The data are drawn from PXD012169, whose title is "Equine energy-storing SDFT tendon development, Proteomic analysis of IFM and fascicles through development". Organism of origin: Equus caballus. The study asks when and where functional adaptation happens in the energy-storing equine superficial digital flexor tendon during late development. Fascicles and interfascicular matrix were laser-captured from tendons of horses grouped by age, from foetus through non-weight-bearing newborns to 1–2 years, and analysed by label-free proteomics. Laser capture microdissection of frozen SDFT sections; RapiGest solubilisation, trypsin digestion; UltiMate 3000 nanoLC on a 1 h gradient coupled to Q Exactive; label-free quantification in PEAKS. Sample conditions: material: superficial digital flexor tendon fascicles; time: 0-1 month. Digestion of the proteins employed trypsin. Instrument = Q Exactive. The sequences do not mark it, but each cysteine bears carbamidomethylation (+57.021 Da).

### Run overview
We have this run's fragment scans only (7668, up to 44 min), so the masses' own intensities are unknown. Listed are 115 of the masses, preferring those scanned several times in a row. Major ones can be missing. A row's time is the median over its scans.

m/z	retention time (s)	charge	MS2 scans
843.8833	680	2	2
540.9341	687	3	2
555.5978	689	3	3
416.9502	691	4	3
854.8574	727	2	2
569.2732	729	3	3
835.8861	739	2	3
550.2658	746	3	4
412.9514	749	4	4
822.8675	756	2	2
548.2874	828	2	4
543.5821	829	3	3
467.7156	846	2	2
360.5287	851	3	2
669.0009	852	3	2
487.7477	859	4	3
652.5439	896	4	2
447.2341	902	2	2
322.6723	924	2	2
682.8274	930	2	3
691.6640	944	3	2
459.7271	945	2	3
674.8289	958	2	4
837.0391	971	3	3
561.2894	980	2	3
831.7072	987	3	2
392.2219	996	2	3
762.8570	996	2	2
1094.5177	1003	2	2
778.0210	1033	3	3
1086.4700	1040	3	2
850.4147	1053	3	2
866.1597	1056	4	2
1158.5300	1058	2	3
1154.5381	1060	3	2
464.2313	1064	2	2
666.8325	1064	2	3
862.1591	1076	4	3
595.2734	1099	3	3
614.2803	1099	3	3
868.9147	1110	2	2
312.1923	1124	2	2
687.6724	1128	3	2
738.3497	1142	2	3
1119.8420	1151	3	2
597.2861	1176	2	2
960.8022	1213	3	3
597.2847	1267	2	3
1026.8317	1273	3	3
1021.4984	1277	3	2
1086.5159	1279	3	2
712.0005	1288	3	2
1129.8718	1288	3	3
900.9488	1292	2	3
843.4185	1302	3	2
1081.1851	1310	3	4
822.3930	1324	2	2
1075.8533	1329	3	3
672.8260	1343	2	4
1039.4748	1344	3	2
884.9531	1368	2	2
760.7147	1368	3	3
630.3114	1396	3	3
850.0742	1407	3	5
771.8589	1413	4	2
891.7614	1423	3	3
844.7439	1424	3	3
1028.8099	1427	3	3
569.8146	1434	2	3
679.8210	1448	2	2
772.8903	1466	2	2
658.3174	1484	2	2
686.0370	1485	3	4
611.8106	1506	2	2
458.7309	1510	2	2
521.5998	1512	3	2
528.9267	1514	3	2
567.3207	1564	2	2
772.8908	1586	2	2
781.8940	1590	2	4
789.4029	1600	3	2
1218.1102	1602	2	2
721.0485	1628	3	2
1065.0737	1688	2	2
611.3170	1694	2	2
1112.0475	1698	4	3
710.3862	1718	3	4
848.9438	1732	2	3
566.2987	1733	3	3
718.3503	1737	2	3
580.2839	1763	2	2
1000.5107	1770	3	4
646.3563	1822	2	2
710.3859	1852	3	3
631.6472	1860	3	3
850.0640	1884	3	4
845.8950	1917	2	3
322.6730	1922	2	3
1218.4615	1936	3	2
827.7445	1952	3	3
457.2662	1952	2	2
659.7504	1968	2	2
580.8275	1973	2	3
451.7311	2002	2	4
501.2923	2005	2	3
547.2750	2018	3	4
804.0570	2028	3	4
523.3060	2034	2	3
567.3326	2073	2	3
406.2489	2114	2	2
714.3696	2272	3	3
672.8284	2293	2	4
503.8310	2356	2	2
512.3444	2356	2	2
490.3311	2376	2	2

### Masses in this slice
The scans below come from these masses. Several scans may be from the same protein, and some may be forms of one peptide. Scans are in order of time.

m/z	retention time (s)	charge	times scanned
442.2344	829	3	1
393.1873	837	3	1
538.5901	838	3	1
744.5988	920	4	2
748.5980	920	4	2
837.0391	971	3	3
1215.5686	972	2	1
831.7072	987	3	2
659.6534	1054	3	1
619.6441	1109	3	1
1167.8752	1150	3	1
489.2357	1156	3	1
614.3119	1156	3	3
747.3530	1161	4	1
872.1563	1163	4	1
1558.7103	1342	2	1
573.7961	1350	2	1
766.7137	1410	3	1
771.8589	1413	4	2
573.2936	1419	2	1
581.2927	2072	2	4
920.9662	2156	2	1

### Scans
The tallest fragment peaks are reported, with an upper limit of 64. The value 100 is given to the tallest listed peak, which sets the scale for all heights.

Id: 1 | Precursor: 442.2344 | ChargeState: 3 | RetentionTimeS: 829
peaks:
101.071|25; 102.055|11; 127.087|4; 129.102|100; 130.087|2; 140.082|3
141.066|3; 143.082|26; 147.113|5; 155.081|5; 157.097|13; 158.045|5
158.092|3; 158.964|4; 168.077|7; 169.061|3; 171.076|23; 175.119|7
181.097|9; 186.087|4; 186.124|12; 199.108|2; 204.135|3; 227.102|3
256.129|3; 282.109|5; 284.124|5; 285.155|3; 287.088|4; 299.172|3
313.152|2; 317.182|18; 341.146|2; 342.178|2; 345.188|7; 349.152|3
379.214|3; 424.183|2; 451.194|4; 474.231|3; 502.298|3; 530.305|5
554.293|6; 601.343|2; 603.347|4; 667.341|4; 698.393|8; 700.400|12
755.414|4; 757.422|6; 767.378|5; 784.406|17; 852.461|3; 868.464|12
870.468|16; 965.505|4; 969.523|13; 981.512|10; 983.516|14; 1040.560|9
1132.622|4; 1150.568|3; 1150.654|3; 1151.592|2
Peak labels:
| m/z | ion |
|---|---|
| 147.113 | y1 +K |
| 204.135 | y2 +G |
| 317.182 | y3 +P(+15.99) |
| 502.298 | y5 +GK |
| 603.347 | y6 +T |
| 700.400 | y7 +P |
| 757.422 | y8 +G |
| 379.214 | y8++ |
| 870.468 | y9 +P(+15.99) |
| 983.516 | y10 +P(+15.99) |
| 157.097 | b2 +GV |
| 285.155 | b3 +Q |
| 342.178 | b4 +G |
| 130.087 | y1-NH3 |
| 186.124 | y2-H2O |
| 299.172 | y3-H2O |
| 852.461 | y9-H2O |
| 965.505 | y10-H2O |
| 129.102 | a2 |
| 127.087 | internal GP-CO |
| 143.082 | internal GP(+15.99)-CO |
| 155.081 | internal GP |
| 158.092 | internal QG-CO |
| 171.076 | internal GP(+15.99) |
| 181.097 | internal PT-H2O |
| 186.087 | internal QG |
| 199.108 | internal PT |
| 227.102 | internal P(+15.99)P(+15.99) |
| 256.129 | internal GPT |
| 284.124 | internal GP(+15.99)P(+15.99) |
| 313.152 | internal GPTG |
| 341.146 | internal GP(+15.99)P(+15.99)G |
| 554.293 | internal P(+15.99)GPTGK |
| 101.071 | immonium Q |
Putative peptide: GVQGP(+15.99)P(+15.99)GPTGKP(+15.99)GK 0.90

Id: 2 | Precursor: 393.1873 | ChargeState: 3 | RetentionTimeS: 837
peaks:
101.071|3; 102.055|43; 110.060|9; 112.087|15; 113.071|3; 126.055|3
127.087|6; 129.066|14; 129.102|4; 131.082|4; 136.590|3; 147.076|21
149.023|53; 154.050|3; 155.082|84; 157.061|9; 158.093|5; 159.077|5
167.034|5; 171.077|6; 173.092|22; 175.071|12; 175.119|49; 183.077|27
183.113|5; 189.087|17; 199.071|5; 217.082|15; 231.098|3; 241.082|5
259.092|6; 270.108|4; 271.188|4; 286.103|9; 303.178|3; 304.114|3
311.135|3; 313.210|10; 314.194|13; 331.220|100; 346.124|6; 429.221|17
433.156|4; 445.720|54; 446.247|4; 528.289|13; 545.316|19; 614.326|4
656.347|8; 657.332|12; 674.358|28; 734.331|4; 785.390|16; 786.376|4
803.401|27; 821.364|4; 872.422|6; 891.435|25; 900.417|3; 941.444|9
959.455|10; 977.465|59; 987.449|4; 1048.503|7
Peak labels:
| m/z | ion |
|---|---|
| 175.119 | y1 +R |
| 331.220 | y2 +R |
| 446.247 | y3 +D |
| 545.316 | y4 +V |
| 674.358 | y5 +E |
| 803.401 | y6 +E |
| 445.720 | y7++ +S |
| 977.465 | y8 +S |
| 1048.503 | y9 +A |
| 158.093 | y1-NH3 |
| 313.210 | y2-H2O |
| 314.194 | y2-NH3 |
| 429.221 | y3-NH3 |
| 528.289 | y4-NH3 |
| 656.347 | y5-H2O |
| 657.332 | y5-NH3 |
| 785.390 | y6-H2O |
| 786.376 | y6-NH3 |
| 872.422 | y7-H2O |
| 959.455 | y8-H2O |
| 183.077 | b2-H2O |
| 270.108 | b3-H2O |
| 102.055 | a1 |
| 173.092 | a2 |
| 131.082 | internal AS-CO |
| 147.076 | internal SS-CO |
| 157.061 | internal SS-H2O |
| 159.077 | internal AS |
| 175.071 | internal SS |
| 189.087 | internal SE-CO |
| 199.071 | internal SE-H2O |
| 217.082 | internal SE |
| 231.098 | internal EE-CO |
| 241.082 | internal EE-H2O |
| 259.092 | internal EE |
| 286.103 | internal SSE-H2O |
| 304.114 | internal SSE |
| 346.124 | internal SEE |
| 433.156 | internal SSEE |
| 112.087 | immonium R-NH3 |
Putative peptide: EASSEEVDRR 0.99

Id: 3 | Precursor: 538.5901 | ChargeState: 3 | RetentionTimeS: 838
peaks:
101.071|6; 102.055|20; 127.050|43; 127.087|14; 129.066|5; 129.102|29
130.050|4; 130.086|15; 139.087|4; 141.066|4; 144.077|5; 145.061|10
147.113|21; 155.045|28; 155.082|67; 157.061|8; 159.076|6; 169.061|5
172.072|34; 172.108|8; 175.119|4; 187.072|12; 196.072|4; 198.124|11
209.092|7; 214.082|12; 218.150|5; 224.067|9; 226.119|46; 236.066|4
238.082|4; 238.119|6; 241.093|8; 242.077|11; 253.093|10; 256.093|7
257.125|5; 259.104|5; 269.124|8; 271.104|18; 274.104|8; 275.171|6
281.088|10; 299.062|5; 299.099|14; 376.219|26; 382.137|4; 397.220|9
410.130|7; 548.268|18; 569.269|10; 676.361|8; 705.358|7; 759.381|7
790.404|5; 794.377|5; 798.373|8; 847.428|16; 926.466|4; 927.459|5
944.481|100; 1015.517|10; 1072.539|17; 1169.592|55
Peak labels:
| m/z | ion |
|---|---|
| 147.113 | y1 +K |
| 218.150 | y2 +A |
| 275.171 | y3 +G |
| 376.219 | y4 +T |
| 548.268 | y6 +GD |
| 676.361 | y7 +K |
| 790.404 | y8 +N |
| 847.428 | y9 +G |
| 944.481 | y10 +P |
| 1015.517 | y11 +A |
| 1072.539 | y12 +G |
| 1169.592 | y13 +P |
| 172.072 | b2 +GN |
| 259.104 | b3 +S |
| 129.102 | y1-H2O |
| 130.086 | y1-NH3 |
| 926.466 | y10-H2O |
| 927.459 | y10-NH3 |
| 155.045 | b2-NH3 |
| 241.093 | b3-H2O |
| 242.077 | b3-NH3 |
| 299.099 | b4-NH3 |
| 144.077 | a2 |
| 101.071 | internal GA-CO |
| 127.050 | internal SG-H2O |
| 127.087 | internal PG-CO |
| 129.066 | internal GA |
| 141.066 | internal TG-H2O |
| 145.061 | internal SG |
| 155.082 | internal PG |
| 159.076 | internal TG |
| 169.061 | internal GE-H2O |
| 187.072 | internal GE |
| 226.119 | internal PGA |
| 256.093 | internal SGE-H2O |
| 269.124 | internal PGN |
| 274.104 | internal SGE |
| 397.220 | internal PGNK |
| 569.269 | internal PGNKGD |
| 102.055 | immonium E |
Putative peptide: GNSGEPGAPGNKGDTGAK 0.99

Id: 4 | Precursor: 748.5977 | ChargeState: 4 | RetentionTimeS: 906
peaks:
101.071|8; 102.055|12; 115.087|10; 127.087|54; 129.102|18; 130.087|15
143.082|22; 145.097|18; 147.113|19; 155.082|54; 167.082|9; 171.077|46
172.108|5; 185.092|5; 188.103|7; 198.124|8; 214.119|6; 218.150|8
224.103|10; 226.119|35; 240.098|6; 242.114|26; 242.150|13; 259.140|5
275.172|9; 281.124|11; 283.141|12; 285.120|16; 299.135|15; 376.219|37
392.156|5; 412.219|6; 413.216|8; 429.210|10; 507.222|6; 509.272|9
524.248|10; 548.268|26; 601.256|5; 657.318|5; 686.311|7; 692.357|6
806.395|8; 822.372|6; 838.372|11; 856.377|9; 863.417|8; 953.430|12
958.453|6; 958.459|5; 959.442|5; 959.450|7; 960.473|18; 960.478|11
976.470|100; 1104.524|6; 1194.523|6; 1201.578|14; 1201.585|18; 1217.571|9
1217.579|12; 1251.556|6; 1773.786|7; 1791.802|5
Peak labels: no ion series assigned
Putative peptide: unassigned

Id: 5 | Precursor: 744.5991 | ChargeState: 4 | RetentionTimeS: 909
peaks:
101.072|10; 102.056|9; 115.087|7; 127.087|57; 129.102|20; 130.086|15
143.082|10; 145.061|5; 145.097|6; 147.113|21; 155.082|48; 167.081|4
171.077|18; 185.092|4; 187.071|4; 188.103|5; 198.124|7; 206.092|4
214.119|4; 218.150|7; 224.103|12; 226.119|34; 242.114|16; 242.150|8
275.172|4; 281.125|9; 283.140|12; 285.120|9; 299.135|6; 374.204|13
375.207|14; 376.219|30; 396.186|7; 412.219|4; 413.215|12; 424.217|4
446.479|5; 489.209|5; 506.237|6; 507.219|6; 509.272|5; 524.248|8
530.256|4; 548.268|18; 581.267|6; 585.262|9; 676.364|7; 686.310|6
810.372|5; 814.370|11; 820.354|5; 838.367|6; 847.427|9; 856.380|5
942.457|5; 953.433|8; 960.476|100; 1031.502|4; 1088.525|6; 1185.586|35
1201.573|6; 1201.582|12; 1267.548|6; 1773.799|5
Compared with scan 3, the neutral mass is about 1361.62 Da heavier. The peaks in common include scan 3's y1, y2, y3, y4, y6, y7 and y9.
Peak labels:
| m/z | ion |
|---|---|
| 147.113 | y1 +K |
| 218.150 | y2 +A |
| 275.172 | y3 +G |
| 376.219 | y4 +T |
| 548.268 | y6 +GD |
| 676.364 | y7 +K |
| 847.427 | y9 +GN |
| 424.217 | y9++ |
| 960.476 | y10 +P(+15.99) |
| 1031.502 | y11 +A |
| 1088.525 | y12 +G |
| 1201.582 | y13 +P(+15.99) |
| 155.082 | b2 +GP |
| 242.114 | b3 +S |
| 299.135 | b4 +G |
| 396.186 | b5 +P |
| 524.248 | b6 +Q |
| 581.267 | b7 +G |
| 838.367 | b10 +P(+15.99)SG |
| 129.102 | y1-H2O |
| 130.086 | y1-NH3 |
| 530.256 | y6-H2O |
| 942.457 | y10-H2O |
| 224.103 | b3-H2O |
| 281.125 | b4-H2O |
| 506.237 | b6-H2O |
| 507.219 | b6-NH3 |
| 820.354 | b10-H2O |
| 814.370 | b19-H2O++ |
| 127.087 | a2 |
| 214.119 | a3 |
| 810.372 | a10 |
| 143.082 | internal GP(+15.99)-CO |
| 145.061 | internal SG |
| 167.081 | internal PS-H2O |
| 171.077 | internal GP(+15.99) |
| 185.092 | internal PS |
| 187.071 | internal GE |
| 198.124 | internal PQ-CO |
| 226.119 | internal PQ |
| 283.140 | internal GPQ |
| 285.120 | internal P(+15.99)GN |
| 413.215 | internal P(+15.99)GNK |
| 585.262 | internal P(+15.99)GNKGD |
| 101.072 | immonium Q |
| 102.056 | immonium E |
Putative peptide: GPSGPQGP(+15.99)SGPP(+15.99)GPKGNSGEP(+15.99)GAP(+15.99)GNKGDTGAK 0.55

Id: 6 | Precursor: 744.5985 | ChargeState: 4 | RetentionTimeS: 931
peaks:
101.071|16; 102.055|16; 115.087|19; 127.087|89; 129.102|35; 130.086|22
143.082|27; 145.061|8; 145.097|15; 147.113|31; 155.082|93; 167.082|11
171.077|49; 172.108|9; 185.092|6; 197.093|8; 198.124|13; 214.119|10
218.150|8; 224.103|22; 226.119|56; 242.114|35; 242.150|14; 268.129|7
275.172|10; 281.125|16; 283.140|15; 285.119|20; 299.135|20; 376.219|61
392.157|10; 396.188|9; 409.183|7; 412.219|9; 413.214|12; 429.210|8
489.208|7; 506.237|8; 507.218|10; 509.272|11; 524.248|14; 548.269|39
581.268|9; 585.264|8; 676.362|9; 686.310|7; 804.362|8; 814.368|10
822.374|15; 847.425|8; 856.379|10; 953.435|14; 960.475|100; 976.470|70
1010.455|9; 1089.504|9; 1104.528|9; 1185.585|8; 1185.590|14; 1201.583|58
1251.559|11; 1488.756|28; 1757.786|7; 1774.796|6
Peak labels:
| m/z | ion |
|---|---|
| 147.113 | y1 +K |
| 218.150 | y2 +A |
| 275.172 | y3 +G |
| 376.219 | y4 +T |
| 548.269 | y6 +GD |
| 676.362 | y7 +K |
| 847.425 | y9 +GN |
| 960.475 | y10 +P(+15.99) |
| 1201.583 | y13 +P(+15.99)GA |
| 155.082 | b2 +GP |
| 242.114 | b3 +S |
| 299.135 | b4 +G |
| 396.188 | b5 +P |
| 524.248 | b6 +Q |
| 581.268 | b7 +G |
| 822.374 | b10 +PSG |
| 1089.504 | b13 +PP(+15.99)G |
| 1774.796 | b20 |
| 129.102 | y1-H2O |
| 130.086 | y1-NH3 |
| 224.103 | b3-H2O |
| 281.125 | b4-H2O |
| 506.237 | b6-H2O |
| 507.218 | b6-NH3 |
| 804.362 | b10-H2O |
| 1757.786 | b20-NH3 |
| 127.087 | a2 |
| 214.119 | a3 |
| 143.082 | internal P(+15.99)G-CO |
| 145.061 | internal SG |
| 167.082 | internal PS-H2O |
| 171.077 | internal P(+15.99)G |
| 185.092 | internal PS |
| 198.124 | internal PQ-CO |
| 226.119 | internal PQ |
| 242.150 | internal P(+15.99)K |
| 268.129 | internal GPP(+15.99) |
| 283.140 | internal GPQ |
| 285.119 | internal P(+15.99)GN |
| 412.219 | internal P(+15.99)GP(+15.99)K |
| 413.214 | internal P(+15.99)KGN |
| 509.272 | internal PP(+15.99)GP(+15.99)K |
| 585.264 | internal P(+15.99)GNKGD |
| 101.071 | immonium Q |
| 102.055 | immonium E |
Putative peptide: GPSGPQGPSGPP(+15.99)GP(+15.99)KGNSGEP(+15.99)GAP(+15.99)GNKGDTGAK 0.45 or GPSGPQGPSGP(+15.99)P(+15.99)GPKGNSGEP(+15.99)GAP(+15.99)GNKGDTGAK 0.25
The peaks do not settle the modification site.

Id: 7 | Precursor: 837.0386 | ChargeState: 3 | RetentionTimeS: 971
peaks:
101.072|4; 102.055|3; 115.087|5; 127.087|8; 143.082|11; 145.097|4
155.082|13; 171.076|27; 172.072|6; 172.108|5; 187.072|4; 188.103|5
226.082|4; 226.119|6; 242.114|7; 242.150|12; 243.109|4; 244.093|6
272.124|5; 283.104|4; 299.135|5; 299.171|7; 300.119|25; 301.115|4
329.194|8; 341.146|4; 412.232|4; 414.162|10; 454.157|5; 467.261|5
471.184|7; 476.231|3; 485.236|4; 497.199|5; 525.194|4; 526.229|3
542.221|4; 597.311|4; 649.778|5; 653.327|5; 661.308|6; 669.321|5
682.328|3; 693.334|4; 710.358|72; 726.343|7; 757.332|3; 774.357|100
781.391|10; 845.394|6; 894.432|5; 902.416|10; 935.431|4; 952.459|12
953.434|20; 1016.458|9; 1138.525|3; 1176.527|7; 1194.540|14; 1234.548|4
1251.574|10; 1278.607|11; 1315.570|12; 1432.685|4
Peak labels:
| m/z | ion |
|---|---|
| 329.194 | y3 +GPR |
| 476.231 | y4 +M(+15.99) |
| 661.308 | y6 +GQ |
| 774.357 | y7 +P(+15.99) |
| 845.394 | y8 +A |
| 902.416 | y9 +G |
| 1016.458 | y10 +N |
| 1315.570 | y13 +P(+15.99)GE |
| 244.093 | b3 +GDA |
| 301.115 | b4 +G |
| 414.162 | b5 +P(+15.99) |
| 542.221 | b7 +AG |
| 953.434 | b11 |
| 1194.540 | b14 +PGS |
| 412.232 | y4-CH4SO |
| 597.311 | y6-CH4SO |
| 710.358 | y7-CH4SO |
| 757.332 | y7-NH3 |
| 781.391 | y8-CH4SO |
| 952.459 | y10-CH4SO |
| 1138.525 | y12-CH4SO |
| 1251.574 | y13-CH4SO |
| 649.778 | y13-NH3++ |
| 226.082 | b3-H2O |
| 283.104 | b4-H2O |
| 935.431 | b11-H2O |
| 1176.527 | b14-H2O |
| 226.119 | internal AGP |
| 242.114 | internal AGP(+15.99) |
| 243.109 | internal NGA |
| 299.135 | internal P(+15.99)GQ |
| 300.119 | internal P(+15.99)GE |
| 341.146 | internal GEPG |
| 467.261 | internal P(+15.99)AGPK |
| 471.184 | internal P(+15.99)GENG |
| 101.072 | immonium Q |
| 102.055 | immonium E |
Putative peptide: GDAGP(+15.99)AGPKGEPGSP(+15.99)GENGAP(+15.99)GQM(+15.99)GPR 0.35

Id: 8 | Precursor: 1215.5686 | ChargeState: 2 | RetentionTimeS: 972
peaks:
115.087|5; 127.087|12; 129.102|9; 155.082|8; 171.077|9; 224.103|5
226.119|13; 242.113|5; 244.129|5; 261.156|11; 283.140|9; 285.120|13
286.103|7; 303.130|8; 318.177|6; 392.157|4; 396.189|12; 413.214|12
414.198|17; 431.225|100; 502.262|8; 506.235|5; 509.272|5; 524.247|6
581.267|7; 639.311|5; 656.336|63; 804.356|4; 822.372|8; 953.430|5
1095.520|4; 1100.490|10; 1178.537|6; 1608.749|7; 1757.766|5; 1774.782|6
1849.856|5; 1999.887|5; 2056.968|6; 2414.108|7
Peak labels:
| m/z | ion |
|---|---|
| 261.156 | y2 +NK |
| 318.177 | y3 +G |
| 431.225 | y4 +P(+15.99) |
| 502.262 | y5 +A |
| 656.336 | y7 +PG |
| 1100.490 | y12 |
| 1608.749 | y17 |
| 1849.856 | y20 +PSG |
| 155.082 | b2 +GP |
| 242.113 | b3 +S |
| 396.189 | b5 +GP |
| 524.247 | b6 +Q |
| 581.267 | b7 +G |
| 822.372 | b10 +PSG |
| 1774.782 | b20 |
| 129.102 | y1-H2O |
| 244.129 | y2-NH3 |
| 413.214 | y4-H2O |
| 414.198 | y4-NH3 |
| 639.311 | y7-NH3 |
| 1178.537 | y26-NH3++ |
| 224.103 | b3-H2O |
| 506.235 | b6-H2O |
| 804.356 | b10-H2O |
| 1757.766 | b20-NH3 |
| 127.087 | a2 |
| 171.077 | internal GP(+15.99) |
| 226.119 | internal PQ |
| 283.140 | internal GPQ |
| 285.120 | internal P(+15.99)GN |
| 509.272 | internal P(+15.99)P(+15.99)GPK |
Putative peptide: GPSGPQGPSGP(+15.99)P(+15.99)GPKGNSGEPGAP(+15.99)GNK 0.20 or GPSGPQGPSGPP(+15.99)GP(+15.99)KGNSGEPGAP(+15.99)GNK 0.20
The peaks do not settle the modification site.

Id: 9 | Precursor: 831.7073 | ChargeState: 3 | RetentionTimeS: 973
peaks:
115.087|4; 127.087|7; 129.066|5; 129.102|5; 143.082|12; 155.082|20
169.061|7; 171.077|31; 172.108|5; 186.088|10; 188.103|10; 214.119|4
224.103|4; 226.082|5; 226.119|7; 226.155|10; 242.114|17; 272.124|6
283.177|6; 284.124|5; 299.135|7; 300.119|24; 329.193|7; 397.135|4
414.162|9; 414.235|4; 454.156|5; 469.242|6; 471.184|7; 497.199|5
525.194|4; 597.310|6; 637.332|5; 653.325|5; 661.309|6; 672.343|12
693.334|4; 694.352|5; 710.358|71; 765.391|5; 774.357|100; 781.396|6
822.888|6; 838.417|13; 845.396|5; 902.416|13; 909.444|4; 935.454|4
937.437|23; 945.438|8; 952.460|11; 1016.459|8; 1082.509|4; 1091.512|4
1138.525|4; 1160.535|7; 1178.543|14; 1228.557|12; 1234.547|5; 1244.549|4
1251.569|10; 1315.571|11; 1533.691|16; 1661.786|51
Peak labels:
| m/z | ion |
|---|---|
| 329.193 | y3 +GPR |
| 661.309 | y6 +GQM(+15.99) |
| 774.357 | y7 +P(+15.99) |
| 845.396 | y8 +A |
| 902.416 | y9 +G |
| 1016.459 | y10 +N |
| 1315.571 | y13 +P(+15.99)GE |
| 937.437 | b11 |
| 1091.512 | b13 +PG |
| 1178.543 | b14 +S |
| 597.310 | y6-CH4SO |
| 710.358 | y7-CH4SO |
| 781.396 | y8-CH4SO |
| 838.417 | y9-CH4SO |
| 952.460 | y10-CH4SO |
| 1138.525 | y12-CH4SO |
| 1251.569 | y13-CH4SO |
| 226.082 | b3-H2O |
| 1160.535 | b14-H2O |
| 909.444 | a11 |
| 224.103 | internal PGS-H2O |
| 226.119 | internal AGP |
| 242.114 | internal PGS |
| 283.177 | internal GPK |
| 284.124 | internal GEP |
| 299.135 | internal P(+15.99)GQ |
| 300.119 | internal P(+15.99)GE |
| 414.162 | internal P(+15.99)GEN |
| 471.184 | internal P(+15.99)GENG |
Putative peptide: GDAGPAGPKGEPGSP(+15.99)GENGAP(+15.99)GQM(+15.99)GPR 0.35

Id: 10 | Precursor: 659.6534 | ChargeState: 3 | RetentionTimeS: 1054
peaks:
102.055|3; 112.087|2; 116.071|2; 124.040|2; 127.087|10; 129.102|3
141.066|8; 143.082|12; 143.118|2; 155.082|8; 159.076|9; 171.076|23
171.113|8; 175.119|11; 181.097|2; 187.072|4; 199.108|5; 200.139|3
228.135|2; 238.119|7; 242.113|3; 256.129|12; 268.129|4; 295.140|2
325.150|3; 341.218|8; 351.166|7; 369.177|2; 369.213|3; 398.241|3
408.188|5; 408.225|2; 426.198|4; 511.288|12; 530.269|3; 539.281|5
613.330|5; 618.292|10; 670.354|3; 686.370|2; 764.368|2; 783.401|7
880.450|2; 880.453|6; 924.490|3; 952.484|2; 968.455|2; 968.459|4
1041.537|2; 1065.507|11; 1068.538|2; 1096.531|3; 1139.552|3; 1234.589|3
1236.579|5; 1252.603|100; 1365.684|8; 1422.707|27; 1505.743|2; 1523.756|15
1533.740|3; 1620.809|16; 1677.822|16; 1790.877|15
Peak labels:
| m/z | ion |
|---|---|
| 175.119 | y1 +R |
| 530.269 | y6 |
| 686.370 | y7 +R |
| 1139.552 | y12 |
| 1252.603 | y13 +P(+15.99) |
| 1365.684 | y14 +L |
| 1422.707 | y15 +G |
| 1523.756 | y16 +T |
| 1620.809 | y17 +P |
| 1677.822 | y18 +G |
| 1790.877 | y19 +P(+15.99) |
| 187.072 | b2 +GE |
| 968.455 | y10-NH3 |
| 1065.507 | y11-NH3 |
| 1234.589 | y13-H2O |
| 618.292 | y13-NH3++ |
| 1505.743 | y16-H2O |
| 159.076 | a2 |
| 127.087 | internal GP-CO |
| 143.082 | internal P(+15.99)G-CO |
| 143.118 | internal GL-CO |
| 155.082 | internal GP |
| 171.076 | internal P(+15.99)G |
| 171.113 | internal GL |
| 181.097 | internal PT-H2O |
| 199.108 | internal PT |
| 238.119 | internal GPT-H2O |
| 242.113 | internal P(+15.99)GA |
| 256.129 | internal GPT |
| 268.129 | internal P(+15.99)GP |
| 325.150 | internal GPP(+15.99)G |
| 369.177 | internal P(+15.99)GPT |
| 369.213 | internal PTGL |
| 426.198 | internal P(+15.99)GPTG |
| 539.281 | internal P(+15.99)GPTGL |
| 102.055 | immonium E |
| 112.087 | immonium R-NH3 |
Putative peptide: GEP(+15.99)GPTGLP(+15.99)GPP(+15.99)GERGGP(+15.99)GAR 0.70

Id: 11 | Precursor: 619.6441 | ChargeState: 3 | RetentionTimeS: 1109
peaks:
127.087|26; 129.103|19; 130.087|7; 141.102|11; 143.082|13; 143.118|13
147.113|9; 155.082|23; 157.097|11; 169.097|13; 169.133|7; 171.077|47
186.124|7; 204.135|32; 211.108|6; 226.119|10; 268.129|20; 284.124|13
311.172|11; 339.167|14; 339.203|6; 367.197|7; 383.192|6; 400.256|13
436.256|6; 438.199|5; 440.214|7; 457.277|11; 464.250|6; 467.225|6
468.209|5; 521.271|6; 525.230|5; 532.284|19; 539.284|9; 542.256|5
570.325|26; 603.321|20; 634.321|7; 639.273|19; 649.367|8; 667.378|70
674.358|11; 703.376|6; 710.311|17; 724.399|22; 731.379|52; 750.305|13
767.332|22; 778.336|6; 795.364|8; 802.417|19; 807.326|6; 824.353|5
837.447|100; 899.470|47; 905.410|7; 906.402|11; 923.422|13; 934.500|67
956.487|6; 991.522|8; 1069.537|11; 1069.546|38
Peak labels:
| m/z | ion |
|---|---|
| 147.113 | y1 +K |
| 204.135 | y2 +G |
| 400.256 | y4 +PV |
| 457.277 | y5 +G |
| 570.325 | y6 +P(+15.99) |
| 667.378 | y7 +P |
| 724.399 | y8 +G |
| 837.447 | y9 +P(+15.99) |
| 934.500 | y10 +P |
| 991.522 | y11 +G |
| 157.097 | b2 +VG |
| 383.192 | b4 +P(+15.99)P(+15.99) |
| 440.214 | b5 +G |
| 795.364 | b9 |
| 923.422 | b11 +AG |
| 130.087 | y1-NH3 |
| 186.124 | y2-H2O |
| 778.336 | b9-NH3 |
| 905.410 | b11-H2O |
| 906.402 | b11-NH3 |
| 129.103 | a2 |
| 127.087 | internal GP-CO |
| 143.082 | internal GP(+15.99)-CO |
| 155.082 | internal GP |
| 171.077 | internal GP(+15.99) |
| 211.108 | internal PP(+15.99) |
| 226.119 | internal AGP |
| 268.129 | internal P(+15.99)GP |
| 284.124 | internal GP(+15.99)P(+15.99) |
| 311.172 | internal GPVG |
| 339.167 | internal AGPP(+15.99) |
| 367.197 | internal P(+15.99)GPV |
| 438.199 | internal P(+15.99)GPP(+15.99)G |
| 464.250 | internal PP(+15.99)GPV |
| 468.209 | internal P(+15.99)P(+15.99)GPS |
| 521.271 | internal PP(+15.99)GPVG |
| 525.230 | internal P(+15.99)P(+15.99)GPSG |
Putative peptide: VGP(+15.99)P(+15.99)GPSGNAGPP(+15.99)GPP(+15.99)GPVGK 0.65 or VGPP(+15.99)GP(+15.99)SGNAGPP(+15.99)GPP(+15.99)GPVGK 0.10
The peaks do not settle the modification site.

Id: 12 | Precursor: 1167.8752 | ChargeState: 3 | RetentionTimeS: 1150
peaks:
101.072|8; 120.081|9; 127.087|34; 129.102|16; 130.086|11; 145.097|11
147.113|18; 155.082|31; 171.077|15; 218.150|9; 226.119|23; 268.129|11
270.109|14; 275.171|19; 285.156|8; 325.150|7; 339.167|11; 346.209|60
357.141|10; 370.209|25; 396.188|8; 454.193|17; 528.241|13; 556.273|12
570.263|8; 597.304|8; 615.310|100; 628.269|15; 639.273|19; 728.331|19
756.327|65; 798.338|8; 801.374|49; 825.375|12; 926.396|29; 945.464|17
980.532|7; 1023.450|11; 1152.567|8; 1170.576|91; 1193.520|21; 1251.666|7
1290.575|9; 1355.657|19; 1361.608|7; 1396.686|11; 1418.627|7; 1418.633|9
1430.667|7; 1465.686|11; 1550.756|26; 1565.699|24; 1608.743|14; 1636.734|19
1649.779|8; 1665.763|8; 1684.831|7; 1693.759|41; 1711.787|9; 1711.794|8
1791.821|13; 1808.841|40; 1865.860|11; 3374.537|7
Peak labels:
| m/z | ion |
|---|---|
| 147.113 | y1 +K |
| 218.150 | y2 +A |
| 275.171 | y3 +G |
| 346.209 | y4 +A |
| 615.310 | y7 +PGD |
| 801.374 | y9 +GE |
| 1170.576 | y13 |
| 1355.657 | y15 +GQ |
| 1711.787 | y19 |
| 1808.841 | y20 +P |
| 1865.860 | y21 +G |
| 570.263 | b6 |
| 756.327 | b8 +GE |
| 926.396 | b10 +P(+15.99)G |
| 1023.450 | b11 +P |
| 1193.520 | b13 +P(+15.99)G |
| 1290.575 | b14 +P |
| 1361.608 | b15 +A |
| 1418.627 | b16 +G |
| 1565.699 | b17 +F |
| 1636.734 | b18 +A |
| 1693.759 | b19 +G |
| 129.102 | y1-H2O |
| 130.086 | y1-NH3 |
| 597.304 | y7-H2O |
| 1152.567 | y13-H2O |
| 1791.821 | y20-NH3 |
| 101.072 | a2 |
| 728.331 | a8 |
| 1608.743 | a18 |
| 1665.763 | a19 |
| 127.087 | internal GP-CO |
| 155.082 | internal GP |
| 171.077 | internal P(+15.99)G |
| 226.119 | internal GPA |
| 268.129 | internal P(+15.99)GP |
| 270.109 | internal PGD |
| 325.150 | internal GPP(+15.99)G |
| 339.167 | internal P(+15.99)GPA |
| 357.141 | internal AP(+15.99)GD |
| 370.209 | internal P(+15.99)GAK |
| 396.188 | internal P(+15.99)GPAG |
| 454.193 | internal PP(+15.99)GAD |
| 556.273 | internal P(+15.99)GAKGE |
| 628.269 | internal P(+15.99)GDRGE |
| 120.081 | immonium F |
Putative peptide: GAP(+15.99)GDRGEP(+15.99)GPP(+15.99)GPAGFAGPP(+15.99)GADGQP(+15.99)GAKGEPGDAGAK 0.55

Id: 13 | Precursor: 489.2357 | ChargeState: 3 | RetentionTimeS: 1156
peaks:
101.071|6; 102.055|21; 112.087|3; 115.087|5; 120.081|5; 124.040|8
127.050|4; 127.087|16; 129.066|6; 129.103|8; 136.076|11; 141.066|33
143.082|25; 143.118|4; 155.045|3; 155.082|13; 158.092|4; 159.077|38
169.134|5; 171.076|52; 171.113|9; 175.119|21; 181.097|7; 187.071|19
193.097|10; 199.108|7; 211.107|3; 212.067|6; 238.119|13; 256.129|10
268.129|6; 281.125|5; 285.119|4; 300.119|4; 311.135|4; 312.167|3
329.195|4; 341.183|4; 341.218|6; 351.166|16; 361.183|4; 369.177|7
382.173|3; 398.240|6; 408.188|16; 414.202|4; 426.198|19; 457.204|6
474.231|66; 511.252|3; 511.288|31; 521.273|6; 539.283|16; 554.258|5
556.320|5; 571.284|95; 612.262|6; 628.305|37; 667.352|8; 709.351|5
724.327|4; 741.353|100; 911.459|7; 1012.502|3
Peak labels:
| m/z | ion |
|---|---|
| 175.119 | y1 +R |
| 361.183 | y3 +GE |
| 181.097 | y3++ |
| 474.231 | y4 +P(+15.99) |
| 571.284 | y5 +P |
| 628.305 | y6 +G |
| 741.353 | y7 +P(+15.99) |
| 911.459 | y9 +GL |
| 1012.502 | y10 +T |
| 187.071 | b2 +GE |
| 300.119 | b3 +P(+15.99) |
| 612.262 | b7 |
| 158.092 | y1-NH3 |
| 457.204 | y4-NH3 |
| 554.258 | y5-NH3 |
| 724.327 | y7-NH3 |
| 159.077 | a2 |
| 127.087 | internal GP-CO |
| 143.082 | internal P(+15.99)G-CO |
| 143.118 | internal GL-CO |
| 155.082 | internal GP |
| 171.076 | internal P(+15.99)G |
| 171.113 | internal GL |
| 199.108 | internal PT |
| 211.107 | internal PP(+15.99) |
| 238.119 | internal GPT-H2O |
| 256.129 | internal GPT |
| 268.129 | internal P(+15.99)GP |
| 341.183 | internal GLP(+15.99)G |
| 369.177 | internal P(+15.99)GPT |
| 426.198 | internal P(+15.99)GPTG |
| 539.283 | internal P(+15.99)GPTGL |
| 102.055 | immonium E |
| 112.087 | immonium R-NH3 |
Putative peptide: GEP(+15.99)GPTGLP(+15.99)GPP(+15.99)GER 0.75

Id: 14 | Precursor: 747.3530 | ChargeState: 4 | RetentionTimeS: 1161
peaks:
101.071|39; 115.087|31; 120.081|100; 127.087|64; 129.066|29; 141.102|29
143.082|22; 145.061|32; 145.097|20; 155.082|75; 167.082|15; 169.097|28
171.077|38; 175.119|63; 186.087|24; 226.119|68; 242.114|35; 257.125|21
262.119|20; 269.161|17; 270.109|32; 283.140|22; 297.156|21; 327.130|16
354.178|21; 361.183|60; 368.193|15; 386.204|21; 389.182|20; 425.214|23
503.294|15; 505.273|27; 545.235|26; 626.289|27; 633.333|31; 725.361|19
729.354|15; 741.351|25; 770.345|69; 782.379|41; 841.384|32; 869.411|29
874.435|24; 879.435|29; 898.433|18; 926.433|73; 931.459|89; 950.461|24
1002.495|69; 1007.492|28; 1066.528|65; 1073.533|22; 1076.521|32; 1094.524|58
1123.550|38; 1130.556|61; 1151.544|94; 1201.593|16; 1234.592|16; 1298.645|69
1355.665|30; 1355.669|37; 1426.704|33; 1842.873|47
Peak labels: no ion series assigned
Putative peptide: unassigned

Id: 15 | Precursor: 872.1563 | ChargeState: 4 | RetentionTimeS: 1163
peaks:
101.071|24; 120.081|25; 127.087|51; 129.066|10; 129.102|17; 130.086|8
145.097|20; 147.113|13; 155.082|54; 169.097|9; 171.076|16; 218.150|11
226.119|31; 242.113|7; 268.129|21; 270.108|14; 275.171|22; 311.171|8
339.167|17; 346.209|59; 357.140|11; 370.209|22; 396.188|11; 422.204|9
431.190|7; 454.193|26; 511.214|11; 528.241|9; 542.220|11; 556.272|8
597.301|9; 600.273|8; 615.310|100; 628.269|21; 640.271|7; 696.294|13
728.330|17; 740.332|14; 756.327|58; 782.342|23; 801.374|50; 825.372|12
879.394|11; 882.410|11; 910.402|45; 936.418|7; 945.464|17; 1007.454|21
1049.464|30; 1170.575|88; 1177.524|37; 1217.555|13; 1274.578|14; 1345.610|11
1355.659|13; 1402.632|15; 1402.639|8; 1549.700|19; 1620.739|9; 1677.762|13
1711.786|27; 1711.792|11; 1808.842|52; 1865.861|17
Peak labels:
| m/z | ion |
|---|---|
| 147.113 | y1 +K |
| 218.150 | y2 +A |
| 275.171 | y3 +G |
| 346.209 | y4 +A |
| 615.310 | y7 +PGD |
| 801.374 | y9 +GE |
| 1170.575 | y13 |
| 1355.659 | y15 +GQ |
| 1711.786 | y19 |
| 1808.842 | y20 +P |
| 1865.861 | y21 +G |
| 129.066 | b2 +GA |
| 242.113 | b3 +P(+15.99) |
| 756.327 | b8 |
| 910.402 | b10 +PG |
| 1007.454 | b11 +P |
| 1177.524 | b13 +P(+15.99)G |
| 1274.578 | b14 +P |
| 1345.610 | b15 +A |
| 1402.632 | b16 +G |
| 1549.700 | b17 +F |
| 1620.739 | b18 +A |
| 1677.762 | b19 +G |
| 129.102 | y1-H2O |
| 130.086 | y1-NH3 |
| 597.301 | y7-H2O |
| 879.394 | b20-NH3++ |
| 101.071 | a2 |
| 728.330 | a8 |
| 882.410 | a10 |
| 127.087 | internal PG-CO |
| 155.082 | internal PG |
| 169.097 | internal PA |
| 171.076 | internal P(+15.99)G |
| 226.119 | internal GPA |
| 268.129 | internal GPP(+15.99) |
| 270.108 | internal PGD |
| 339.167 | internal P(+15.99)GPA |
| 357.140 | internal AP(+15.99)GD |
| 370.209 | internal P(+15.99)GAK |
| 396.188 | internal P(+15.99)GPAG |
| 422.204 | internal PGPP(+15.99)G |
| 454.193 | internal PP(+15.99)GAD |
| 511.214 | internal PP(+15.99)GADG |
| 542.220 | internal P(+15.99)GADGQ |
| 556.272 | internal P(+15.99)GAKGE |
| 628.269 | internal P(+15.99)GDRGE |
| 120.081 | immonium F |
Putative peptide: GAP(+15.99)GDRGEPGPP(+15.99)GPAGFAGPP(+15.99)GADGQP(+15.99)GAKGEPGDAGAK 0.55 or GAPGDRGEP(+15.99)GPP(+15.99)GPAGFAGPP(+15.99)GADGQP(+15.99)GAKGEPGDAGAK 0.10
The peaks do not settle the modification site.

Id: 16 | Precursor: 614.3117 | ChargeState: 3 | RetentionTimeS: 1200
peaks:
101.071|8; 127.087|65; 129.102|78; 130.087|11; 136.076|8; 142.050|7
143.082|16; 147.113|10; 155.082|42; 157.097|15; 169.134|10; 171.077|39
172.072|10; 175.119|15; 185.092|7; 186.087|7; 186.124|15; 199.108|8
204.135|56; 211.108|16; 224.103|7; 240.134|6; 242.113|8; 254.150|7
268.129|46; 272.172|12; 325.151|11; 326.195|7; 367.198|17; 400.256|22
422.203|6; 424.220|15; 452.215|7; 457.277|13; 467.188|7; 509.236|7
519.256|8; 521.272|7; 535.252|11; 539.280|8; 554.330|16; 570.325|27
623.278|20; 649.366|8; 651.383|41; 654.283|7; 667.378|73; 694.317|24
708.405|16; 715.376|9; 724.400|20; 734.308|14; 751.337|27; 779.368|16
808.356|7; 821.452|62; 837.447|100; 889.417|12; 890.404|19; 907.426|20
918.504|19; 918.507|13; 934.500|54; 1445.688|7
Peak labels:
| m/z | ion |
|---|---|
| 147.113 | y1 +K |
| 204.135 | y2 +G |
| 400.256 | y4 +PV |
| 457.277 | y5 +G |
| 570.325 | y6 +P(+15.99) |
| 667.378 | y7 +P |
| 724.400 | y8 +G |
| 837.447 | y9 +P(+15.99) |
| 934.500 | y10 +P |
| 157.097 | b2 +VG |
| 254.150 | b3 +P |
| 367.198 | b4 +P(+15.99) |
| 424.220 | b5 +G |
| 521.272 | b6 +P |
| 779.368 | b9 +SGN |
| 907.426 | b11 +AG |
| 130.087 | y1-NH3 |
| 186.124 | y2-H2O |
| 889.417 | b11-H2O |
| 890.404 | b11-NH3 |
| 129.102 | a2 |
| 127.087 | internal GP-CO |
| 143.082 | internal P(+15.99)G-CO |
| 155.082 | internal GP |
| 171.077 | internal P(+15.99)G |
| 172.072 | internal GN |
| 185.092 | internal PS |
| 186.087 | internal NA |
| 211.108 | internal PP(+15.99) |
| 224.103 | internal GPS-H2O |
| 242.113 | internal GPS |
| 268.129 | internal GPP(+15.99) |
| 325.151 | internal GPP(+15.99)G |
| 452.215 | internal PP(+15.99)GPS |
| 509.236 | internal PP(+15.99)GPSG |
| 535.252 | internal PP(+15.99)GPP(+15.99)G |
Putative peptide: VGPP(+15.99)GPSGNAGPP(+15.99)GPP(+15.99)GPVGK 0.60

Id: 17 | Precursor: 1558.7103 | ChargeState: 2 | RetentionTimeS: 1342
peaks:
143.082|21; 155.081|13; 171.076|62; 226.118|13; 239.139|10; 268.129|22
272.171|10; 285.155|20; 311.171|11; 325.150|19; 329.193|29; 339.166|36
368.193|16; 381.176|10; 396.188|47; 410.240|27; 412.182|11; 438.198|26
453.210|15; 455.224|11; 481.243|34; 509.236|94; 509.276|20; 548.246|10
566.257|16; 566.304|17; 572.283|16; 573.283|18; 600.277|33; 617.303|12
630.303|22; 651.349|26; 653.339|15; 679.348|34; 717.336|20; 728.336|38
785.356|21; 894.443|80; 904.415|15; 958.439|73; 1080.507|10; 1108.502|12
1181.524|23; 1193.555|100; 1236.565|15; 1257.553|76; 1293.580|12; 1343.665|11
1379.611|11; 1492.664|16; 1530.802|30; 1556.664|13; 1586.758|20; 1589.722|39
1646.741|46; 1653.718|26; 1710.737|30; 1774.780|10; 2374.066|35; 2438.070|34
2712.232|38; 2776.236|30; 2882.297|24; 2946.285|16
Peak labels:
| m/z | ion |
|---|---|
| 272.171 | y2 +PR |
| 329.193 | y3 +G |
| 573.283 | y5 +P(+15.99)M |
| 630.303 | y6 +G |
| 717.336 | y7 +S |
| 958.439 | y10 +P(+15.99)GA |
| 1257.553 | y13 +P(+15.99)GE |
| 1556.664 | y16 +P(+15.99)GE |
| 1653.718 | y17 +P |
| 1710.737 | y18 +G |
| 2438.070 | y25 |
| 2776.236 | y29 |
| 2946.285 | y31 +P(+15.99)G |
| 679.348 | b8 |
| 1379.611 | y29-H2O++ |
| 651.349 | a8 |
| 268.129 | internal P(+15.99)GP |
| 325.150 | internal GPP(+15.99)G |
| 339.166 | internal PP(+15.99)GA |
| 381.176 | internal P(+15.99)GPP(+15.99) |
| 396.188 | internal P(+15.99)GPQ |
| 412.182 | internal P(+15.99)GAP(+15.99)G |
| 438.198 | internal P(+15.99)GPP(+15.99)G |
| 453.210 | internal P(+15.99)GPQG |
| 509.236 | internal P(+15.99)GPP(+15.99)GA |
| 600.277 | internal P(+15.99)GPQGF |
Putative peptide: GLP(+15.99)GPP(+15.99)GAP(+15.99)GPQGFQGPP(+15.99)GEP(+15.99)GEP(+15.99)GASGP(+15.99)MGPR 0.20 or GLP(+15.99)GPP(+15.99)GAP(+15.99)GPQGFQGPP(+15.99)GEP(+15.99)GEP(+15.99)GASGPM(+15.99)GPR 0.15
The peaks do not settle the modification site.

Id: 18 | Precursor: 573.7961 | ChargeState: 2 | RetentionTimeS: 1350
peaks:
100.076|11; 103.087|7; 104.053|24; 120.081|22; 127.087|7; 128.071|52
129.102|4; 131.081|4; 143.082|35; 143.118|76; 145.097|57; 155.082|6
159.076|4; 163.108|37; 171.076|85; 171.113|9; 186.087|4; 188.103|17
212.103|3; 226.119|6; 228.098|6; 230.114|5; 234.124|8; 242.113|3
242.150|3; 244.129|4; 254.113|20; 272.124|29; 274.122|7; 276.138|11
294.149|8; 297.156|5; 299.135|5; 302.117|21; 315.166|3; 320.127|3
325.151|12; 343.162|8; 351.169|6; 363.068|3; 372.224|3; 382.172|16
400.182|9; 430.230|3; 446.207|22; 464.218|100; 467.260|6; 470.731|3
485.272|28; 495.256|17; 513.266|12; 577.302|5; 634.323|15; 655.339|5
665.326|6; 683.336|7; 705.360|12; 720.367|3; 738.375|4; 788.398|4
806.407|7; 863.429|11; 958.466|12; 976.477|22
Peak labels:
| m/z | ion |
|---|---|
| 294.149 | y2 +M(+15.99)K |
| 351.169 | y3 +G |
| 464.218 | y4 +P(+15.99) |
| 577.302 | y5 +L |
| 634.323 | y6 +G |
| 705.360 | y7 +A |
| 806.407 | y8 +T |
| 863.429 | y9 +G |
| 976.477 | y10 +P(+15.99) |
| 171.113 | b2 +GL |
| 513.266 | b6 |
| 129.102 | y1-H2O |
| 276.138 | y2-H2O |
| 446.207 | y4-H2O |
| 788.398 | y8-H2O |
| 958.466 | y10-H2O |
| 495.256 | b6-H2O |
| 143.118 | a2 |
| 485.272 | a6 |
| 212.103 | internal GTA-H2O |
| 230.114 | internal GTA |
| 242.150 | internal AGL |
| 254.113 | internal P(+15.99)GT-H2O |
| 272.124 | internal P(+15.99)GT |
| 343.162 | internal P(+15.99)GTA |
| 400.182 | internal P(+15.99)GTAG |
| 104.053 | immonium M |
Putative peptide: GLP(+15.99)GTAGLP(+15.99)GM(+15.99)K 0.90

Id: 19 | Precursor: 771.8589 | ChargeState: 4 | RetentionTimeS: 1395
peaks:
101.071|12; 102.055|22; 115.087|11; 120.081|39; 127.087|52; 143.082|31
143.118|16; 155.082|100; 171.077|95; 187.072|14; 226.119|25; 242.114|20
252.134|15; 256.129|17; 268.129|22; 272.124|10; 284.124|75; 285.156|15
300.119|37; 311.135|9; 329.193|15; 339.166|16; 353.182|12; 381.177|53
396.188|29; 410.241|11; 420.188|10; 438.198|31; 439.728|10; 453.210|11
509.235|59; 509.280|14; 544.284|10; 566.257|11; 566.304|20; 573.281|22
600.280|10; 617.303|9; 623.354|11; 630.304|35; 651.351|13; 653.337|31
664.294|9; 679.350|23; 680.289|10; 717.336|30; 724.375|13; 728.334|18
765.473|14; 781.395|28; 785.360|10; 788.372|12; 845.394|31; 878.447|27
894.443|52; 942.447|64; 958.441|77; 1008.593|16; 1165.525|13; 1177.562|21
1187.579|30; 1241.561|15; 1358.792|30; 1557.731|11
Peak labels:
| m/z | ion |
|---|---|
| 329.193 | y3 +GPR |
| 573.281 | y5 +PM(+15.99) |
| 630.304 | y6 +G |
| 717.336 | y7 +S |
| 788.372 | y8 +A |
| 845.394 | y9 +G |
| 942.447 | y10 +P |
| 1241.561 | y13 +P(+15.99)GE |
| 509.280 | y5-CH4SO |
| 566.304 | y6-CH4SO |
| 653.337 | y7-CH4SO |
| 724.375 | y8-CH4SO |
| 781.395 | y9-CH4SO |
| 878.447 | y10-CH4SO |
| 1177.562 | y13-CH4SO |
| 143.118 | a2 |
| 101.071 | immonium Q |
| 102.055 | immonium E |
| 120.081 | immonium F |
Putative peptide: GLP(+15.99)GPP(+15.99)GAPGPQGFQGPP(+15.99)GEP(+15.99)GEPGASGPM(+15.99)GPR 0.10 or GLP(+15.99)GPP(+15.99)GAP(+15.99)GPQGFQGPPGEP(+15.99)GEPGASGPM(+15.99)GPR 0.10 or GLP(+15.99)GPP(+15.99)GAP(+15.99)GPQGFQGPPGEPGEP(+15.99)GASGPM(+15.99)GPR 0.10 or GLP(+15.99)GPP(+15.99)GAP(+15.99)GPQGFQGPPGEP(+15.99)GEPGASGP(+15.99)MGPR 0.05
The peaks do not settle the modification site.

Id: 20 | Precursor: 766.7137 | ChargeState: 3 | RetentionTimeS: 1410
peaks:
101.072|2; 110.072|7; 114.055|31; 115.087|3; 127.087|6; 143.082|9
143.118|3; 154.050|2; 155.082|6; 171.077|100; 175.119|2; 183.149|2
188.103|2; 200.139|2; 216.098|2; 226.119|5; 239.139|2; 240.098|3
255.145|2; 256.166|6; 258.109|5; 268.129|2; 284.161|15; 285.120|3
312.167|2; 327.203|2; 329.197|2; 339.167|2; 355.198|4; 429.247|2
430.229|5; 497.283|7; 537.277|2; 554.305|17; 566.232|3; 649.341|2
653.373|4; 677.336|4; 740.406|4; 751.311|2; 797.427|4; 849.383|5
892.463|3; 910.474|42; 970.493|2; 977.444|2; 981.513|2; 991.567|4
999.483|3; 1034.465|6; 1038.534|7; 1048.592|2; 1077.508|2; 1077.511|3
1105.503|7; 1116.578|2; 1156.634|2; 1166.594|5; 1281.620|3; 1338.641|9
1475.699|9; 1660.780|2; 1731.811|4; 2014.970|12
Peak labels: no ion series assigned
Putative peptide: no reliable match

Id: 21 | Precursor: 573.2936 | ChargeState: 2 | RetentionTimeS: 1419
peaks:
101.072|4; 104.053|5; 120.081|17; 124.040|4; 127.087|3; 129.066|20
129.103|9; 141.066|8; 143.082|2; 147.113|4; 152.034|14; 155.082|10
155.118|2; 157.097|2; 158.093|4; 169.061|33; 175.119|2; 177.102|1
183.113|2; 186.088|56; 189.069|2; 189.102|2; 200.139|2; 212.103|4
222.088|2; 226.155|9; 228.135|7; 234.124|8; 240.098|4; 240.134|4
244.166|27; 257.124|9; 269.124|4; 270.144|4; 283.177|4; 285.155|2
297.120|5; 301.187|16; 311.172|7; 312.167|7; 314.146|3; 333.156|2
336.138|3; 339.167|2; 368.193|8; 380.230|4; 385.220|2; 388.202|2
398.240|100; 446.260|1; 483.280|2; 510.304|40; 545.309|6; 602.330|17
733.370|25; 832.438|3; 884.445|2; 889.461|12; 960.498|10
Peak labels:
| m/z | ion |
|---|---|
| 147.113 | y1 +K |
| 244.166 | y2 +P |
| 301.187 | y3 +G |
| 398.240 | y4 +P |
| 545.309 | y5 +F |
| 602.330 | y6 +G |
| 733.370 | y7 +M |
| 832.438 | y8 +V |
| 889.461 | y9 +G |
| 960.498 | y10 +A |
| 186.088 | b2 +GQ |
| 257.124 | b3 +A |
| 314.146 | b4 +G |
| 129.103 | y1-H2O |
| 226.155 | y2-H2O |
| 283.177 | y3-H2O |
| 380.230 | y4-H2O |
| 169.061 | b2-NH3 |
| 240.098 | b3-NH3 |
| 297.120 | b4-NH3 |
| 158.093 | a2 |
| 127.087 | internal PG-CO |
| 129.066 | internal AG |
| 155.082 | internal PG |
| 157.097 | internal GV |
| 189.069 | internal MG |
| 228.135 | internal AGV |
| 336.138 | internal MGF |
| 101.072 | immonium Q |
| 104.053 | immonium M |
| 120.081 | immonium F |
Putative peptide: GQAGVMGFPGPK 0.99

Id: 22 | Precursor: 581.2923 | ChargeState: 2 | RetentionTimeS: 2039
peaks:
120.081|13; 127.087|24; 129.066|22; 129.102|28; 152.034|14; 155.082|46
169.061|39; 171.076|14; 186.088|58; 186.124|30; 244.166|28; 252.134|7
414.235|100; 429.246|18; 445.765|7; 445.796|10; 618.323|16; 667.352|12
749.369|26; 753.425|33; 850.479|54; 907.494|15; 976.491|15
Peak labels:
| m/z | ion |
|---|---|
| 244.166 | y2 +PK |
| 414.235 | y4 +P(+15.99)G |
| 618.323 | y6 +GF |
| 749.369 | y7 +M |
| 976.491 | y10 +AGV |
| 186.088 | b2 +GQ |
| 129.102 | y1-H2O |
| 169.061 | b2-NH3 |
| 127.087 | internal GP-CO |
| 129.066 | internal AG |
| 155.082 | internal GP |
| 171.076 | internal P(+15.99)G |
| 120.081 | immonium F |
Putative peptide: GQAGVMGFP(+15.99)GPK 0.40

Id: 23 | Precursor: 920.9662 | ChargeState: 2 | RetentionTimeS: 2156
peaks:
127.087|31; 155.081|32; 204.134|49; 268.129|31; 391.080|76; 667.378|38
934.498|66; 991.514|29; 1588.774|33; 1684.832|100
Peak labels:
| m/z | ion |
|---|---|
| 204.134 | y2 +GK |
| 667.378 | y7 |
| 934.498 | y10 +PP(+15.99)G |
| 991.514 | y11 +G |
| 1684.832 | y19 |
| 127.087 | internal GP-CO |
| 155.081 | internal GP |
| 268.129 | internal GPP(+15.99) |
Putative peptide: VGPP(+15.99)GPSGNAGPP(+15.99)GPP(+15.99)GPVGK 0.30

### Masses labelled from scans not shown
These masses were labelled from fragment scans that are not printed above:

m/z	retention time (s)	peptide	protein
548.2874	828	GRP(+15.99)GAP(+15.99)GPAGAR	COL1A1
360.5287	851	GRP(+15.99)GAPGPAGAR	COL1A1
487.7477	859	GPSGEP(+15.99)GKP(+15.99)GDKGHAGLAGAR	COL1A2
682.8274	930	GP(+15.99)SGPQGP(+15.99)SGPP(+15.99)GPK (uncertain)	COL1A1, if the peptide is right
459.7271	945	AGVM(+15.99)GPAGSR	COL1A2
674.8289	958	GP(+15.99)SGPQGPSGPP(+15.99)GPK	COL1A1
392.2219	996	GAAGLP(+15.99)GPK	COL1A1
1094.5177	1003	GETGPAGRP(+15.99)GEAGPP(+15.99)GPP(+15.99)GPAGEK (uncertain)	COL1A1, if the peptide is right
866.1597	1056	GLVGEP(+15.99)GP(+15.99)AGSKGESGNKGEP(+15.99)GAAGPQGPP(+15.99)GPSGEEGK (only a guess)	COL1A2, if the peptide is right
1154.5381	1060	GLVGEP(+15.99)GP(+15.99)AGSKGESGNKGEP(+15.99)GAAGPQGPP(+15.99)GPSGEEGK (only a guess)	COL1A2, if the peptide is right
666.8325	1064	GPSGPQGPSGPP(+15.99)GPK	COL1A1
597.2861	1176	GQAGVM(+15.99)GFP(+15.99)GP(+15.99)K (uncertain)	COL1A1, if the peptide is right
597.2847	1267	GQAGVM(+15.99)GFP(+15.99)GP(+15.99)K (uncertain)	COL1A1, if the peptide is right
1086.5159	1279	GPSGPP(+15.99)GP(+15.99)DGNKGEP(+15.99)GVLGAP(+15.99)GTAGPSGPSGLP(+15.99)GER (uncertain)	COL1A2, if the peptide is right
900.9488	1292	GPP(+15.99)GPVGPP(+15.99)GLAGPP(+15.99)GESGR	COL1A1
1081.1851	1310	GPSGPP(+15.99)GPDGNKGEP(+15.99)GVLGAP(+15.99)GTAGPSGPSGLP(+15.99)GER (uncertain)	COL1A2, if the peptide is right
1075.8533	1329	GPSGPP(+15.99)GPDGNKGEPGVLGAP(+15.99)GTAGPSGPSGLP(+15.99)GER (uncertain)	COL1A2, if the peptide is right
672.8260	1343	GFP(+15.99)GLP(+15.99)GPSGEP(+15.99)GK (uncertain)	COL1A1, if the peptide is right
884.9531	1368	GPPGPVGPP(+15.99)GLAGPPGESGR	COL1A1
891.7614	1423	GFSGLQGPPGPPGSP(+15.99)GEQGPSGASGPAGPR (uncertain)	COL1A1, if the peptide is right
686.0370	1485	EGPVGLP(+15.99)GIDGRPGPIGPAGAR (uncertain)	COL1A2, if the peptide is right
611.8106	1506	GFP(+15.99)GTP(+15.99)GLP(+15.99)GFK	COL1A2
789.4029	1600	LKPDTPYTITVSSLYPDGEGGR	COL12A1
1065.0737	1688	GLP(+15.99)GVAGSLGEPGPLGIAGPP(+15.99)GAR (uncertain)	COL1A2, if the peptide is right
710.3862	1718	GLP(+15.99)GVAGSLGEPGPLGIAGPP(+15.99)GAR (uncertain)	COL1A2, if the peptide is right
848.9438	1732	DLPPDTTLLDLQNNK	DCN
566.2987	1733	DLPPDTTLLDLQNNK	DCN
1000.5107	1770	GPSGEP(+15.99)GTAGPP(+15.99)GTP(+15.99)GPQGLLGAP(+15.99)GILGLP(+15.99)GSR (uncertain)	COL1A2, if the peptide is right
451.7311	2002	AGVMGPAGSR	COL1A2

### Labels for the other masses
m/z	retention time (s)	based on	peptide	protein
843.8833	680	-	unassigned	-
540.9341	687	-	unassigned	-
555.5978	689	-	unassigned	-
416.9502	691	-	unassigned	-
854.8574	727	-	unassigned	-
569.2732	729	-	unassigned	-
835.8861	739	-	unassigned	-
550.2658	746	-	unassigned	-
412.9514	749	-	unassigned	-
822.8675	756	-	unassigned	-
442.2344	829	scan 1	GVQGP(+15.99)P(+15.99)GPTGKP(+15.99)GK	COL11A1
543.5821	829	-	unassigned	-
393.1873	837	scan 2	EASSEEVDRR	COL6A1
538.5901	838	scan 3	GNSGEPGAPGNKGDTGAK	COL1A1
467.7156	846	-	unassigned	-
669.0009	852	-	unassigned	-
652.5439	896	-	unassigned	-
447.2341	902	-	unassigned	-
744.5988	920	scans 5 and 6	GPSGPQGP(+15.99)SGPP(+15.99)GPKGNSGEP(+15.99)GAP(+15.99)GNKGDTGAK (uncertain)	COL1A1, if the peptide is right
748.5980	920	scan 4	unassigned	-
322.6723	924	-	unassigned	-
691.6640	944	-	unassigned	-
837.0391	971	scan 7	GDAGP(+15.99)AGPKGEPGSP(+15.99)GENGAP(+15.99)GQM(+15.99)GPR (only a guess)	COL1A1, if the peptide is right
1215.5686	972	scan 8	GPSGPQGPSGP(+15.99)P(+15.99)GPKGNSGEPGAP(+15.99)GNK (only a guess)	COL1A1, if the peptide is right
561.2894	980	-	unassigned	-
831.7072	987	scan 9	GDAGPAGPKGEPGSP(+15.99)GENGAP(+15.99)GQM(+15.99)GPR (only a guess)	COL1A1, if the peptide is right
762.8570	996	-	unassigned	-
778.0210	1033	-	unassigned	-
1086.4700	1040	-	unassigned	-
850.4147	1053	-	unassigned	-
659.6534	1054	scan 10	GEP(+15.99)GPTGLP(+15.99)GPP(+15.99)GERGGP(+15.99)GAR (uncertain)	COL1A1, if the peptide is right
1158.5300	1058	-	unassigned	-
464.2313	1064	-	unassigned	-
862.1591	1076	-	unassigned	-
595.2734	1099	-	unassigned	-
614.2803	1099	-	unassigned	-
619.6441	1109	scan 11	VGP(+15.99)P(+15.99)GPSGNAGPP(+15.99)GPP(+15.99)GPVGK (uncertain)	COL1A1, if the peptide is right
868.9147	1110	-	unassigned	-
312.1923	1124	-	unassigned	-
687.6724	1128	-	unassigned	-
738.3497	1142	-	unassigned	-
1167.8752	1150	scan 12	GAP(+15.99)GDRGEP(+15.99)GPP(+15.99)GPAGFAGPP(+15.99)GADGQP(+15.99)GAKGEPGDAGAK (uncertain)	COL1A1, if the peptide is right
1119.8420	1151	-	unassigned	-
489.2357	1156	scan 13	GEP(+15.99)GPTGLP(+15.99)GPP(+15.99)GER (uncertain)	COL1A1, if the peptide is right
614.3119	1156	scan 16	VGPP(+15.99)GPSGNAGPP(+15.99)GPP(+15.99)GPVGK (uncertain)	COL1A1, if the peptide is right
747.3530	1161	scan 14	unassigned	-
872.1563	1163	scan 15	GAP(+15.99)GDRGEPGPP(+15.99)GPAGFAGPP(+15.99)GADGQP(+15.99)GAKGEPGDAGAK (uncertain)	COL1A1, if the peptide is right
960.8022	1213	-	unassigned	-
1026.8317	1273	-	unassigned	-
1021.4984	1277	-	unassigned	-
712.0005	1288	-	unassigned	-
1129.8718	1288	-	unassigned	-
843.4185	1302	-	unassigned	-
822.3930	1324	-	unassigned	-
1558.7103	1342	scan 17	GLP(+15.99)GPP(+15.99)GAP(+15.99)GPQGFQGPP(+15.99)GEP(+15.99)GEP(+15.99)GASGP(+15.99)MGPR (only a guess)	COL1A1, if the peptide is right
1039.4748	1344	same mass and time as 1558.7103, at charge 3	GLP(+15.99)GPP(+15.99)GAP(+15.99)GPQGFQGPP(+15.99)GEP(+15.99)GEP(+15.99)GASGP(+15.99)MGPR (only a guess)	COL1A1, if the peptide is right
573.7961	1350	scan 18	GLP(+15.99)GTAGLP(+15.99)GM(+15.99)K	COL1A1
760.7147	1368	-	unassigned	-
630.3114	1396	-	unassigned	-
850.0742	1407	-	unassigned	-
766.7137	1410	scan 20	unassigned	-
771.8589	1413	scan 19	GLP(+15.99)GPP(+15.99)GAPGPQGFQGPP(+15.99)GEP(+15.99)GEPGASGPM(+15.99)GPR (only a guess)	COL1A1, if the peptide is right
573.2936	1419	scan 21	GQAGVMGFPGPK	COL1A1
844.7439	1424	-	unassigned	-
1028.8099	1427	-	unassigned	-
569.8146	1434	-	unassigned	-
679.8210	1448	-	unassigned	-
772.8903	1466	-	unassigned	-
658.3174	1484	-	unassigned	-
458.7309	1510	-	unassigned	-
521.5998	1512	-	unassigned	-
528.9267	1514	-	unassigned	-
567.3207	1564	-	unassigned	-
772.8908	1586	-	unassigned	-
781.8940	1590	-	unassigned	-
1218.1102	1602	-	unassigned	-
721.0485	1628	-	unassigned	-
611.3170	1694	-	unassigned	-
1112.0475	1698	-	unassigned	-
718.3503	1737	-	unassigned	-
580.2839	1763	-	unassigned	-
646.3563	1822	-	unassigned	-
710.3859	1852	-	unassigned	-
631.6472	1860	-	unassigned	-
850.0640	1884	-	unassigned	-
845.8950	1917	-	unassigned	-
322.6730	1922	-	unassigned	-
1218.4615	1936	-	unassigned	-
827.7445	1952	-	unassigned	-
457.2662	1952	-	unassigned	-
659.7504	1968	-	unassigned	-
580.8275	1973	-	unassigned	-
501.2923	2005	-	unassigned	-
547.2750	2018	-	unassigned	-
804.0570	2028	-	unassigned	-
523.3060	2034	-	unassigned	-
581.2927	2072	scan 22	GQAGVMGFP(+15.99)GPK (only a guess)	COL1A1, if the peptide is right
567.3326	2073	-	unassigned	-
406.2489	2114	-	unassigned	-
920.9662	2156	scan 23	VGPP(+15.99)GPSGNAGPP(+15.99)GPP(+15.99)GPVGK (only a guess)	COL1A1, if the peptide is right
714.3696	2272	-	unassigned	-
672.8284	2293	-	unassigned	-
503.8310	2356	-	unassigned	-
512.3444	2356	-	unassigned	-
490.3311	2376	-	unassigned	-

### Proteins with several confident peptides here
- Scans 3, 18 and 21: 3 peptides of Collagen type I alpha 1 chain (COL1A1, A0A9L0RB71). These scans cover residues 245-256, 422-439 and 566-577 of its 1455 residues. Scans 5, 6, 7, 8, 9, 10, 11, 12, 13, 15, 16, 17, 19, 22 and 23 may belong here too.